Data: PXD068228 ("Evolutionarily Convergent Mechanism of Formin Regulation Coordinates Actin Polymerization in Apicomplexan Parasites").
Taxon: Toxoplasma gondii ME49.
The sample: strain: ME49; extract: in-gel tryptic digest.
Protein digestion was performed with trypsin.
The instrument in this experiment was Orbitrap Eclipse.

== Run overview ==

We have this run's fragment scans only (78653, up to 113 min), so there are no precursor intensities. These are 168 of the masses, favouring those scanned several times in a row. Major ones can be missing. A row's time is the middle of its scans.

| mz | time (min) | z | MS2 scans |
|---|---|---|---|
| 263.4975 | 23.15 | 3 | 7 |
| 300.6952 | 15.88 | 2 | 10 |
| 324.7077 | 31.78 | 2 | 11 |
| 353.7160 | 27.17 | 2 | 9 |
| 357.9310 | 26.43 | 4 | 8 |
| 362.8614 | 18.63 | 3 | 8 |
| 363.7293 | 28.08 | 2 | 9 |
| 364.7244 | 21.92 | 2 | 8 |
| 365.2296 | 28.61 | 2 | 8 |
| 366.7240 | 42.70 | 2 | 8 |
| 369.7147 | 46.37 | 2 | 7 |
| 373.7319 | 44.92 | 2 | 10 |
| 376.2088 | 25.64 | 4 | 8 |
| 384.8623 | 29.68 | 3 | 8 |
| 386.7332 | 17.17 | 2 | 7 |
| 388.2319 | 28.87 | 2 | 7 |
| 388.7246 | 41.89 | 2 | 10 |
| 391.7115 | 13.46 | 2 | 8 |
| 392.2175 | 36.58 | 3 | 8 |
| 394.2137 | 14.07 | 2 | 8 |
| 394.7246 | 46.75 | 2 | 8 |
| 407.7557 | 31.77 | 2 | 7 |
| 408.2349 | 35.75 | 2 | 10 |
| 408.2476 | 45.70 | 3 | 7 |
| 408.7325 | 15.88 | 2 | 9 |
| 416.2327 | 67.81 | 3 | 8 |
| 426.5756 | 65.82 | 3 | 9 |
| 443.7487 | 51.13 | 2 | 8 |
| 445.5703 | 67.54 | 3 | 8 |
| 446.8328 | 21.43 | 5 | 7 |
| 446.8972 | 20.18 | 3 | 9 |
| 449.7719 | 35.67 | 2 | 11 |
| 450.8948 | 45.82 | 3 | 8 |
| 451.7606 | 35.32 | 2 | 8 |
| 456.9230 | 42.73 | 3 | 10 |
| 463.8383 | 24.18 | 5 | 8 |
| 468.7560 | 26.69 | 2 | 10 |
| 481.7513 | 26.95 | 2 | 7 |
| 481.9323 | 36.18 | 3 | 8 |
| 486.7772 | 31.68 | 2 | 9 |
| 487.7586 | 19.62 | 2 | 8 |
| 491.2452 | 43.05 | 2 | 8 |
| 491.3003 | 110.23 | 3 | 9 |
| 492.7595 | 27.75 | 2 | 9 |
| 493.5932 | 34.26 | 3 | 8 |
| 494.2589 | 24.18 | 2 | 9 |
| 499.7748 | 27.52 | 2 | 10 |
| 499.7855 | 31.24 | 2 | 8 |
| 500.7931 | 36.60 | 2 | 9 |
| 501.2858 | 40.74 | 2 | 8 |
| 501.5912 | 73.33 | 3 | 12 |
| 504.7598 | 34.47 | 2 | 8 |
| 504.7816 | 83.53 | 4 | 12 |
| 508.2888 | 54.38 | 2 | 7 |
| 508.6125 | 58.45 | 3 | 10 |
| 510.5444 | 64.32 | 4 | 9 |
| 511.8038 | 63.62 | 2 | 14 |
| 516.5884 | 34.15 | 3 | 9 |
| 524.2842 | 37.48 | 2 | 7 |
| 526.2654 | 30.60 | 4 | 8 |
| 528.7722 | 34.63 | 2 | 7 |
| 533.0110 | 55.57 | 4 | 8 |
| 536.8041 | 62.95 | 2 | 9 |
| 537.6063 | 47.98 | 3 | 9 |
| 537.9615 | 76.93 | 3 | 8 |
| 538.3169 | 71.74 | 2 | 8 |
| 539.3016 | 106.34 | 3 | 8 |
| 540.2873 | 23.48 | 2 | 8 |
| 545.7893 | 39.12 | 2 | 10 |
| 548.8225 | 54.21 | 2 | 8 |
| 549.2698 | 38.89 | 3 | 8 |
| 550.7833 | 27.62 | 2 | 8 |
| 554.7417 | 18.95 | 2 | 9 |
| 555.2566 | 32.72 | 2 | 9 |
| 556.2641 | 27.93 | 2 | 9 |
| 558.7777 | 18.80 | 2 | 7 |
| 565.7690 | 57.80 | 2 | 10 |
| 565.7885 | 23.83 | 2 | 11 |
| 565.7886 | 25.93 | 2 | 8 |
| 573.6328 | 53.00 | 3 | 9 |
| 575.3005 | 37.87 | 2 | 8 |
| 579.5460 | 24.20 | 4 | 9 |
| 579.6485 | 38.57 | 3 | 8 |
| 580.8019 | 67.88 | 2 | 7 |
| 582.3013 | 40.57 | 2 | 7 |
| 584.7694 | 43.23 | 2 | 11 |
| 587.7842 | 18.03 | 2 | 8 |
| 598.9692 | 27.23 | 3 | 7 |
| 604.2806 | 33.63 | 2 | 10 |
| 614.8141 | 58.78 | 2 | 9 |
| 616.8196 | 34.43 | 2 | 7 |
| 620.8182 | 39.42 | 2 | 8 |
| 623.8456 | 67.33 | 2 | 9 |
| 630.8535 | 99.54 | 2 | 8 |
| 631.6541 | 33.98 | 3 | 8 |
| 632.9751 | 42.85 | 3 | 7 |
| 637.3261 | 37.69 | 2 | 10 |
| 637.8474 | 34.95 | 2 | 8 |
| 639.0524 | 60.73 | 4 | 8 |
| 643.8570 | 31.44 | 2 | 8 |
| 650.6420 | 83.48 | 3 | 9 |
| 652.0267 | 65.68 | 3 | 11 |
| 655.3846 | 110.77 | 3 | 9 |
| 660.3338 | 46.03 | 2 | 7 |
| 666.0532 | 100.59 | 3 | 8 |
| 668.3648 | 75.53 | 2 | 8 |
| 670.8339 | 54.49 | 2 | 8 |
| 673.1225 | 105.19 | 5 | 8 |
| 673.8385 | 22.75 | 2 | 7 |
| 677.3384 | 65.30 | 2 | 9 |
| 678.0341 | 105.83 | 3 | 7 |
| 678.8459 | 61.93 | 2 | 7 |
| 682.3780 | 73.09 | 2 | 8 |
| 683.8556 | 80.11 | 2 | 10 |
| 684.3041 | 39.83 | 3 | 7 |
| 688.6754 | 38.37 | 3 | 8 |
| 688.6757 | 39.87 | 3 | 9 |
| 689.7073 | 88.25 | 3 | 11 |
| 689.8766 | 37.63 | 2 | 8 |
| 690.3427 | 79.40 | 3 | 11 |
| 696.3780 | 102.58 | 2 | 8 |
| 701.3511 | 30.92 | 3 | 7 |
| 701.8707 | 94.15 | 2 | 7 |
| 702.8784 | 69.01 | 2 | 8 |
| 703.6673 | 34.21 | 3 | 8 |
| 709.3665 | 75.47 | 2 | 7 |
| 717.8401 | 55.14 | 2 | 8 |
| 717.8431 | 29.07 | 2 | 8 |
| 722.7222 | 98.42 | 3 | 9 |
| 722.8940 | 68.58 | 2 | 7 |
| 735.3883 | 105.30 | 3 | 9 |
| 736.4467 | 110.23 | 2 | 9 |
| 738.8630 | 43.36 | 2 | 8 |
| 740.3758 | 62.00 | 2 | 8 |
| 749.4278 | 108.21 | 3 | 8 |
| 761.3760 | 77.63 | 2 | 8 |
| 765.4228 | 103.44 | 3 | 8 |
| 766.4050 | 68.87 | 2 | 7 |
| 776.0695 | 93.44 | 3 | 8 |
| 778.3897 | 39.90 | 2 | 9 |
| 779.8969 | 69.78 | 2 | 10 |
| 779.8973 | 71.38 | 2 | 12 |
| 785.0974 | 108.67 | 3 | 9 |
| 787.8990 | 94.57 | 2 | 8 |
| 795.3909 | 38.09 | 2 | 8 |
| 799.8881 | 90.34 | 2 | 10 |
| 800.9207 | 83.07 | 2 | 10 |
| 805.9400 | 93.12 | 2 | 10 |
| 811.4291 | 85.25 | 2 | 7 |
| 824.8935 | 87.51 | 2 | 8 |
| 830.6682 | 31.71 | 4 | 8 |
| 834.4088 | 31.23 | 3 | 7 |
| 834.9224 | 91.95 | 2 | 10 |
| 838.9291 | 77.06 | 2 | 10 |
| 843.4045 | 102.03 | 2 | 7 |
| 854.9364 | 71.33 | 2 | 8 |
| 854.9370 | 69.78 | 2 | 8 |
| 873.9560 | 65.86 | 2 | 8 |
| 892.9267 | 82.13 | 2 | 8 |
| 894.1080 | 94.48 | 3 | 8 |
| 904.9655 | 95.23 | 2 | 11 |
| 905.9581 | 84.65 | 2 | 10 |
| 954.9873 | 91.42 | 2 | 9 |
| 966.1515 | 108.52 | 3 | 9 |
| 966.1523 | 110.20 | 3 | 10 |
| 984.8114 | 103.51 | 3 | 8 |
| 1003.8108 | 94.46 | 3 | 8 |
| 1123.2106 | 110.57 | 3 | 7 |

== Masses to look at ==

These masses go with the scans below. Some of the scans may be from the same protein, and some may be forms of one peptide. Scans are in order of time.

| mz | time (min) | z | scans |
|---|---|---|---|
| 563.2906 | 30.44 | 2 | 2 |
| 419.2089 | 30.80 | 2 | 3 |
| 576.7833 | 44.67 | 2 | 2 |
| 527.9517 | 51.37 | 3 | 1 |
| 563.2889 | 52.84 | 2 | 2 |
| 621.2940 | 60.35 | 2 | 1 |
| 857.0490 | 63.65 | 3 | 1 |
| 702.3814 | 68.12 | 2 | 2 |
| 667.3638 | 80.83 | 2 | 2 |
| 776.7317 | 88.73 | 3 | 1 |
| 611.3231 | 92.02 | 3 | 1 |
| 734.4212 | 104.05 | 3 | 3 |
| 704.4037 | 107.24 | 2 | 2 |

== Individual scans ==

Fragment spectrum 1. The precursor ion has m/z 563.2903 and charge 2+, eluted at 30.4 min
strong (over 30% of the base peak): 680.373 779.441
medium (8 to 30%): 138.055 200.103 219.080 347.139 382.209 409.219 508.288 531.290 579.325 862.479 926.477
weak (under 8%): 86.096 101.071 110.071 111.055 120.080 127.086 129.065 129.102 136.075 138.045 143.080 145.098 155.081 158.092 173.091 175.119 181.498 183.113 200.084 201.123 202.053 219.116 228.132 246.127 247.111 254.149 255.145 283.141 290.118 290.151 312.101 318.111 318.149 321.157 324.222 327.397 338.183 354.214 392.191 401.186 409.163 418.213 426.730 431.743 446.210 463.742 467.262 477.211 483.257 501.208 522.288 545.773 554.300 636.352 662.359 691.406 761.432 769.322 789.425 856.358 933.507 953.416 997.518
What each peak is:
y1+ +R	175.119
y2+ +Y	338.183
y4+ +GL	508.288
y5+ +A	579.325
y8+ +FEA	926.477
y8++	463.742
y9+ +A	997.518
b2+ +AG	129.065
b3+ +A	200.103
y1-NH3+	158.092
y2-NH3+	321.157
b2-H2O+	111.055
a2+	101.071
immonium L/I	86.096
immonium F	120.080
immonium Y	136.075
Proposed sequence: AGAFEAAGLYR, secure, 99%

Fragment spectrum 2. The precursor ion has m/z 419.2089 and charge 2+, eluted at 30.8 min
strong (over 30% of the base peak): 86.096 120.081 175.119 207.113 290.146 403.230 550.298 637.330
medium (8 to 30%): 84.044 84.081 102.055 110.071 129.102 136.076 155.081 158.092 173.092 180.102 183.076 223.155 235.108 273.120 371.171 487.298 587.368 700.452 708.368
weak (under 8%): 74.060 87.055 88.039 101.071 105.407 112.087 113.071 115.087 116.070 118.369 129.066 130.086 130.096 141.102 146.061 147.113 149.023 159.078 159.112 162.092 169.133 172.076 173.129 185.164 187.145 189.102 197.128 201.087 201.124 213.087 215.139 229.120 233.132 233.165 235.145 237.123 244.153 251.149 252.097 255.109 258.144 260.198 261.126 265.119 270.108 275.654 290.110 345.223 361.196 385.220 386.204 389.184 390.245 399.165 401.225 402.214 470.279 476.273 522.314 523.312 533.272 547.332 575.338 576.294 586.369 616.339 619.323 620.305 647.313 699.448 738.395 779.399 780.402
What each peak is:
y1+ +R	175.119
y2+ +D	290.146
y3+ +L	403.230
y4+ +F	550.298
y4++	275.654
y5+ +S	637.330
y6+ +A	708.368
b2+ +EA	201.087
y1-NH3+	158.092
y2-NH3+	273.120
y3-H2O+	385.220
y3-NH3+	386.204
y4-NH3+	533.272
y5-H2O+	619.323
y5-NH3+	620.305
b2-H2O+	183.076
b3-H2O+	270.108
a1+	102.055
a2+	173.092
internal AS	159.078
internal LD-CO	201.124
internal SF-CO	207.113
internal LD	229.120
internal SF	235.108
immonium E-H2O	84.044
immonium L/I	86.096
immonium D	88.039
immonium R-NH3	112.087
immonium F	120.081
Proposed sequence: EASFLDR, secure, 99%

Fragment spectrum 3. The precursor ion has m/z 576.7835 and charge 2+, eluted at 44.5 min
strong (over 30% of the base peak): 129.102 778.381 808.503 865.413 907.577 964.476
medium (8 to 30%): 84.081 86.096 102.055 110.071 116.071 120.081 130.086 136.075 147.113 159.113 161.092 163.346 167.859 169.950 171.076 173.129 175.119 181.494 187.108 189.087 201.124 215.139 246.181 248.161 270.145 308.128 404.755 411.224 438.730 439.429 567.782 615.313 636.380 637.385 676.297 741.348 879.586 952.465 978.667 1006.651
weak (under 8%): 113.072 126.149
What each peak is:
y1+ +K	147.113
y2+ +T	248.161
y3+ +Y	411.224
y5+ +GF	615.313
y6+ +Y	778.381
y7+ +S	865.413
y8+ +V	964.476
b2+ +TS	189.087
y1-H2O+	129.102
y1-NH3+	130.086
b2-H2O+	171.076
b3-H2O+	270.145
a2+	161.092
precursor-H2O++	567.782
internal SV-CO	159.113
internal SV	187.108
immonium K-NH3	84.081
immonium F	120.081
immonium Y	136.075
Proposed sequence: TSVSYGFYTK, secure, 99%

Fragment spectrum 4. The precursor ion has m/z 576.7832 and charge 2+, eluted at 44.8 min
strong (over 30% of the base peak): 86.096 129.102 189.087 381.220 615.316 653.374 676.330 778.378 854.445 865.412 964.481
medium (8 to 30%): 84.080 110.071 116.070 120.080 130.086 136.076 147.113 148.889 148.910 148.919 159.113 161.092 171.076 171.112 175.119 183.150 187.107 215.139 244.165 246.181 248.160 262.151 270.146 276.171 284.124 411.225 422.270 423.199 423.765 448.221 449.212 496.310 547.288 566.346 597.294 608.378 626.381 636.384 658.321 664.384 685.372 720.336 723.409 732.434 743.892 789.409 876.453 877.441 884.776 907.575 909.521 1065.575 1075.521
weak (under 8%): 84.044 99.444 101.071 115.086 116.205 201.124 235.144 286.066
The same precursor as scan 3 and at about the same time. Recurring here: that scan's b2+, y1+, y2+, y3+, y5+, y6+, y7+ and y8+.
What each peak is:
y1+ +K	147.113
y2+ +T	248.160
y3+ +Y	411.225
y5+ +GF	615.316
y6+ +Y	778.378
y7+ +S	865.412
y8+ +V	964.481
b2+ +TS	189.087
y1-H2O+	129.102
y1-NH3+	130.086
b2-H2O+	171.076
b3-H2O+	270.146
a2+	161.092
immonium K-NH3	84.080
immonium F	120.080
immonium Y	136.076
Proposed sequence: TSVSYGFYTK, secure, 99%
Probably co-isolated: RLPGAASPTSLEVGESR (3+), giving y1+ 175.119, y2+ 262.151, y5+ 547.288, b6+ 566.346, b7+ 653.374, y6+ 676.330, y7+ 789.409

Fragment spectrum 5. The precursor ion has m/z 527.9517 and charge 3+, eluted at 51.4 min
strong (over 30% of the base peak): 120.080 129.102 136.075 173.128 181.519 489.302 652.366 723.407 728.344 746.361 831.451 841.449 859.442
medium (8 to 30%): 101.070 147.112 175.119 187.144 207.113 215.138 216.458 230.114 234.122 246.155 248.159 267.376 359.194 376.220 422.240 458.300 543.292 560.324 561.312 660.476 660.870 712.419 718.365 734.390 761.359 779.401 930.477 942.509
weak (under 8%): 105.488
What each peak is:
y1+ +K	147.112
y2+ +T	248.159
y3+ +Q	376.220
y4+ +L	489.302
y5+ +Y	652.366
y6+ +A	723.407
y12++	660.870
y13++ +F	734.390
b7+	746.361
b8+ +L	859.442
b9+ +A	930.477
b13++	718.365
y1-H2O+	129.102
y3-NH3+	359.194
b7-H2O+	728.344
a2+	234.122
a8+	831.451
internal QT	230.114
immonium Q	101.070
immonium F	120.080
immonium Y	136.075
Proposed sequence: NFRPSGSLAYLQTK, secure, 99%

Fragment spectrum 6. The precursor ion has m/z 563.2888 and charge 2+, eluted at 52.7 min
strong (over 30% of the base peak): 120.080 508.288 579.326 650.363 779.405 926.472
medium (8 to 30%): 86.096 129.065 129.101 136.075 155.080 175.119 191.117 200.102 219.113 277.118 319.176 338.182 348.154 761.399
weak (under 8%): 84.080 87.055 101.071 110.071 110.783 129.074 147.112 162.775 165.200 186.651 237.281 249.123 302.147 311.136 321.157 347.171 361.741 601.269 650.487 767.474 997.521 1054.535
Same precursor as scan 1, but 22 min later. Recurring here: that scan's b2+, b3+, y1+, y2+, y4+, y5+ and y8+.
What each peak is:
y1+ +R	175.119
y2+ +Y	338.182
y4+ +GL	508.288
y5+ +A	579.326
y6+ +A	650.363
y7+ +E	779.405
y8+ +F	926.472
y10+ +GA	1054.535
b2+ +AG	129.065
b3+ +A	200.102
b4+ +F	347.171
y2-NH3+	321.157
y7-H2O+	761.399
a2+	101.071
a4+	319.176
internal AF-CO	191.117
internal AF	219.113
internal FE-CO	249.123
internal FE	277.118
internal AFE	348.154
immonium L/I	86.096
immonium F	120.080
immonium Y	136.075
Proposed sequence: AGAFEAAGLYR, secure, 99%

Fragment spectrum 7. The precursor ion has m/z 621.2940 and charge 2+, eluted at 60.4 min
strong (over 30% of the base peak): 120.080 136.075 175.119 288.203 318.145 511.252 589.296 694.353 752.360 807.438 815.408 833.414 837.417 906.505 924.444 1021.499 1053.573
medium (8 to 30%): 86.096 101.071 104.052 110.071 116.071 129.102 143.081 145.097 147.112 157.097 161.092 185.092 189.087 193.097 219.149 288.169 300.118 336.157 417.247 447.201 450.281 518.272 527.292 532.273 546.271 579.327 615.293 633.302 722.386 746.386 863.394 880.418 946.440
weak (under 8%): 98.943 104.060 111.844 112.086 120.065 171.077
What each peak is:
y1+ +R	175.119
y2+ +L	288.203
y6+	722.386
y7+ +D	837.417
y8+ +S	924.444
y9+ +P	1021.499
y9++	511.252
b3+ +GYP	318.145
a2+	193.097
internal PSD	300.118
immonium L/I	86.096
immonium R-NH3	112.086
immonium F	120.080
immonium Y	136.075
Proposed sequence: GYPSDTAFDLR, secure, 99%

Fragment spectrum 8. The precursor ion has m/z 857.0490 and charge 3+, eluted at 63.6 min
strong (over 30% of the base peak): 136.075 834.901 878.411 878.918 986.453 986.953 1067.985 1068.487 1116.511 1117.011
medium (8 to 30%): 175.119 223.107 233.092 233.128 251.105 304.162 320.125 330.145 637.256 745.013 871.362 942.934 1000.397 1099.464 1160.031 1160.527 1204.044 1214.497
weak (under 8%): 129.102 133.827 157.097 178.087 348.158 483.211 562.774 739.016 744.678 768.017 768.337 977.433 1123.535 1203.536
What each peak is:
y1+ +R	175.119
y2+ +E	304.162
y8+	1123.535
y13++	834.901
y14++ +S	878.411
y15++ +E	942.934
y16++ +S	986.453
y17++ +Y	1067.985
y18++ +P	1116.511
y18+++	744.678
y19++ +S	1160.031
y20++ +S	1203.536
b2+ +YS	251.105
y16-H2O++	977.433
b2-H2O+	233.092
b3-H2O+	320.125
a2+	223.107
internal SPY-H2O	330.145
internal SPY	348.158
immonium Y	136.075
y18+++ iso1	745.013
y14++ iso1	878.918
y16++ iso1	986.953
y17++ iso1	1068.487
y18++ iso1	1117.011
y19++ iso1	1160.527
Proposed sequence: YSSPYSESPGIYDREYIEEER, secure, 99%

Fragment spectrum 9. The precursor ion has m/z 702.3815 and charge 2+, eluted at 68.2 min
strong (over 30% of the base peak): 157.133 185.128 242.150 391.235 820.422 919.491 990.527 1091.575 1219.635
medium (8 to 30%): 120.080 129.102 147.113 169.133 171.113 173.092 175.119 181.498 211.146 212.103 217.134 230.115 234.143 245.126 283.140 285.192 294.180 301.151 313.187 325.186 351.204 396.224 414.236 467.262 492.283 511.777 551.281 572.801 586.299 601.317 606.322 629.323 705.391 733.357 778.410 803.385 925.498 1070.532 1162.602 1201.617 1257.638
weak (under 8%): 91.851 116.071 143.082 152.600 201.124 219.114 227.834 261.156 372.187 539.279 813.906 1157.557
What each peak is:
y1+ +K	147.113
y2+ +F	294.180
y3+ +P	391.235
y4+ +T	492.283
y5+ +N	606.322
y6+ +V	705.391
y7+ +D	820.422
y8+ +V	919.491
y9+ +A	990.527
y10+ +T	1091.575
y11+ +A	1162.602
y12+ +G	1219.635
b2+ +AL	185.128
b3+ +G	242.150
b4+ +A	313.187
b5+ +T	414.236
b13+	1257.638
y1-H2O+	129.102
y7-NH3+	803.385
y11-H2O++	572.801
y12-H2O+	1201.617
y12-H2O++	601.317
b5-H2O+	396.224
b6-H2O+	467.262
a2+	157.133
a4+	285.192
internal LG	171.113
internal AT	173.092
internal GAT-H2O	212.103
internal GAT	230.115
internal GATA	301.151
immonium F	120.080
Proposed sequence: ALGATAVDVNTPFK, secure, 99%

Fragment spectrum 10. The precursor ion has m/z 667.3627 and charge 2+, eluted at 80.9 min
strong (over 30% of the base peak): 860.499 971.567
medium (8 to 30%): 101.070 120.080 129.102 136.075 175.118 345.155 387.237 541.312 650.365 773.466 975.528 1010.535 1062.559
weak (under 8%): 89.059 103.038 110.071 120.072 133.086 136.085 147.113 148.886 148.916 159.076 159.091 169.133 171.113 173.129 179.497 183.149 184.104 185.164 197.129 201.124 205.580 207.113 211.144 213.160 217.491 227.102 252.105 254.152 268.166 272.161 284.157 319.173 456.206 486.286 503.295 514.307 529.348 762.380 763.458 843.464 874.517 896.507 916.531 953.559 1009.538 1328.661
What each peak is:
y1+ +R	175.118
y3+ +GS	319.173
y5+ +LA	503.295
y6+ +F	650.365
y8+ +PL	860.499
y9+ +D	975.528
y10+ +S	1062.559
b2+ +TG	159.076
b3+ +L	272.161
b3-H2O+	254.152
b5-H2O+	456.206
immonium F	120.080
Proposed sequence: TGLSDPLFLAGSR, secure, 99%

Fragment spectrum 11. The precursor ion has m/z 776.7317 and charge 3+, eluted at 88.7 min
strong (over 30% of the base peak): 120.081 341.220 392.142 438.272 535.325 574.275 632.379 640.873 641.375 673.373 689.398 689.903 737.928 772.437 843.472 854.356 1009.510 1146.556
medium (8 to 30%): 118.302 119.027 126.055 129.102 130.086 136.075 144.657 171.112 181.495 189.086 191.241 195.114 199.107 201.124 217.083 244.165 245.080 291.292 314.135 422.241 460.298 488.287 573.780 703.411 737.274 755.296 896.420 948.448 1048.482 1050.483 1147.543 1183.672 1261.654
What each peak is:
y2+ +PK	244.165
y3+ +P	341.220
y3++	171.112
y4+ +P	438.272
y5+ +P	535.325
y6+ +P	632.379
y7+ +A	703.411
y13+	1183.672
y14++ +P	640.873
y15++ +P	689.398
y16++ +P	737.928
b2+ +SE	217.083
b6+	755.296
b7+ +V	854.356
b9+ +PP	1048.482
y1-H2O+	129.102
y1-NH3+	130.086
b6-H2O+	737.274
a2+	189.086
internal PP	195.114
internal PPPPV	488.287
immonium F	120.081
y14++ iso1	641.375
y15++ iso1	689.903
Proposed sequence: SEFDEFVPPPPVGGAVAPPPPPK, probable, 90%

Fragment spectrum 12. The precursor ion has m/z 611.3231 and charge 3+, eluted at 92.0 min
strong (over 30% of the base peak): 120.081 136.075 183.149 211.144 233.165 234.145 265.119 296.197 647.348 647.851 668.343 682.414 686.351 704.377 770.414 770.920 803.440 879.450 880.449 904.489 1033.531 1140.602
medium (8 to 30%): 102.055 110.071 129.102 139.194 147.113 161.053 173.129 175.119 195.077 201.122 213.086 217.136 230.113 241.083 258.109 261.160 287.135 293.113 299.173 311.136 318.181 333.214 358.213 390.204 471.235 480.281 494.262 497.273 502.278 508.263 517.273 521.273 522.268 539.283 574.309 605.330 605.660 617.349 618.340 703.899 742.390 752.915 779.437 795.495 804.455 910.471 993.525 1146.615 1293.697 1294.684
What each peak is:
y1+ +K	147.113
y2+ +S	234.145
y3+ +V	333.214
y4+ +F	480.281
y5+ +H	617.349
y6+ +S	704.377
y7+ +V	803.440
y8+ +T	904.489
y9+ +E	1033.531
y9++	517.273
y10+ +I	1146.615
y11+ +F	1293.697
y11++	647.348
b2+ +QE	258.109
b5+ +API	539.283
b6+ +F	686.351
y1-H2O+	129.102
y9-H2O++	508.263
b2-NH3+	241.083
b3-H2O+	311.136
b5-H2O+	521.273
b6-H2O+	668.343
b8-H2O+	910.471
a2+	230.113
precursor-H2O+++	605.330
internal TV-CO	173.129
internal PI-CO	183.149
internal TV	201.122
internal PI	211.144
internal IF-CO	233.165
internal IF	261.160
internal PIF	358.213
internal FIE	390.204
internal VSHF	471.235
immonium E	102.055
immonium H	110.071
immonium F	120.081
precursor-H2O+++ iso1	605.660
y11++ iso1	647.851
Proposed sequence: QEAPIFIETVSHFVSK, secure, 99%

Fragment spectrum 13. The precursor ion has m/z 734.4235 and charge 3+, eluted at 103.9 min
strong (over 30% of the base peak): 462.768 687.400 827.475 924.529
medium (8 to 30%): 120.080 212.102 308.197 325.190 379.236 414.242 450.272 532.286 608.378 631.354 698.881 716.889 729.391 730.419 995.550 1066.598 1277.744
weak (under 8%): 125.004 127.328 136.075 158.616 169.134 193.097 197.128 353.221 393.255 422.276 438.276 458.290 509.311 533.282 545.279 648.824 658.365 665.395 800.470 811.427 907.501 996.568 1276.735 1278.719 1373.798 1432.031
What each peak is:
y6+	532.286
y7+ +V	631.354
y8+ +V	730.419
y9+ +P	827.475
y9++	414.242
y10+ +P	924.529
y10++	462.768
y11+ +A	995.550
y12+ +A	1066.598
y14+ +PL	1276.735
y15+ +P	1373.798
y15++	687.400
b5+	545.279
b6+ +L	658.365
b7+ +A	729.391
b13+	1277.744
b8-NH3+	811.427
b9-H2O+	907.501
a2+	193.097
internal VP-CO	169.134
internal VP	197.128
internal PN	212.102
internal PPL	308.197
internal PNL	325.190
internal PLAA	353.221
internal PPLA	379.236
internal PNLL	438.276
internal PPLAA	450.272
internal PNLLA	509.311
internal PNLLAV	608.378
immonium Y	136.075
Proposed sequence: GYPNLLAVPPLAAPPVVGGSGVR, secure, 99%

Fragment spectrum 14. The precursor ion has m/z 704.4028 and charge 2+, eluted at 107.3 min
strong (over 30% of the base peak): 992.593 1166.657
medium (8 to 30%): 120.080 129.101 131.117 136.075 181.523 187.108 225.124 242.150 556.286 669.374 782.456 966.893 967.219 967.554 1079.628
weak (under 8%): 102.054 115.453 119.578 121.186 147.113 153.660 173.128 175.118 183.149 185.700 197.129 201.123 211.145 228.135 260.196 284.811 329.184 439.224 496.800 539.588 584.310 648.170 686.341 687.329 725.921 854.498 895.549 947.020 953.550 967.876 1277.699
What each peak is:
y1+ +R	175.118
y4+ +SFF	556.286
y5+ +L	669.374
y6+ +L	782.456
y7+ +L	895.549
y8+ +P	992.593
y8++	496.800
y9+ +S	1079.628
y10+ +S	1166.657
b2+ +LQ	242.150
b3+ +S	329.184
y11-NH3+	1277.699
b2-NH3+	225.124
internal LS-CO	173.128
internal PL-CO	183.149
internal LS	201.123
internal PL	211.145
immonium F	120.080
Proposed sequence: LQSSPLLLSFFR, secure, 99%

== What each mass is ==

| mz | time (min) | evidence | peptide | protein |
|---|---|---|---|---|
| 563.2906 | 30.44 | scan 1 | AGAFEAAGLYR | PAF1 |
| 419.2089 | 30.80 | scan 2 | EASFLDR | Reactive oxygen species modulator 1 (A0A125YU08) |
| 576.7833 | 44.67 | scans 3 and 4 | TSVSYGFYTK | PAF1 |
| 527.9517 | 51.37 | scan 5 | NFRPSGSLAYLQTK | PAF1 |
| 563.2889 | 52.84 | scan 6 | AGAFEAAGLYR | PAF1 |
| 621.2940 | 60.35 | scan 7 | GYPSDTAFDLR | Cwfj family protein (S8ETJ3) |
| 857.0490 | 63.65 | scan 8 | YSSPYSESPGIYDREYIEEER | Reactive oxygen species modulator 1 (A0A125YU08) |
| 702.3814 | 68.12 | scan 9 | ALGATAVDVNTPFK | Reactive oxygen species modulator 1 (A0A125YU08) |
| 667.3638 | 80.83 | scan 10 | TGLSDPLFLAGSR | Cwfj family protein (S8ETJ3) |
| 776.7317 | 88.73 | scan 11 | SEFDEFVPPPPVGGAVAPPPPPK | Reactive oxygen species modulator 1 (A0A125YU08) |
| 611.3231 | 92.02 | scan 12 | QEAPIFIETVSHFVSK | Cwfj family protein (S8ETJ3) |
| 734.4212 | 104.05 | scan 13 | GYPNLLAVPPLAAPPVVGGSGVR | PAF1 |
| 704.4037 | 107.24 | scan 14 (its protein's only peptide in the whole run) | LQSSPLLLSFFR | Uncharacterized protein (S8EPF8) (rests on one peptide) |

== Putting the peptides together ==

- Scans 1, 3, 4, 5, 6 and 13: 4 peptides of RNA polymerase II associated Paf1 complex component PAF1 (PAF1, A0A125YK22). These scans cover residues 33-46, 148-170, 239-249 and 334-343 of its 578 residues.
- Scans 2, 8, 9 and 11: 4 peptides of Reactive oxygen species modulator 1 (TGME49_316140, A0A125YU08). These scans cover residues 26-62, 108-128 and 136-142 of its 263 residues.
- Scans 7, 10 and 12: 3 peptides of Cwfj family protein (TGME49_235350, S8ETJ3). These scans cover residues 386-398, 522-532 and 671-686 of its 821 residues.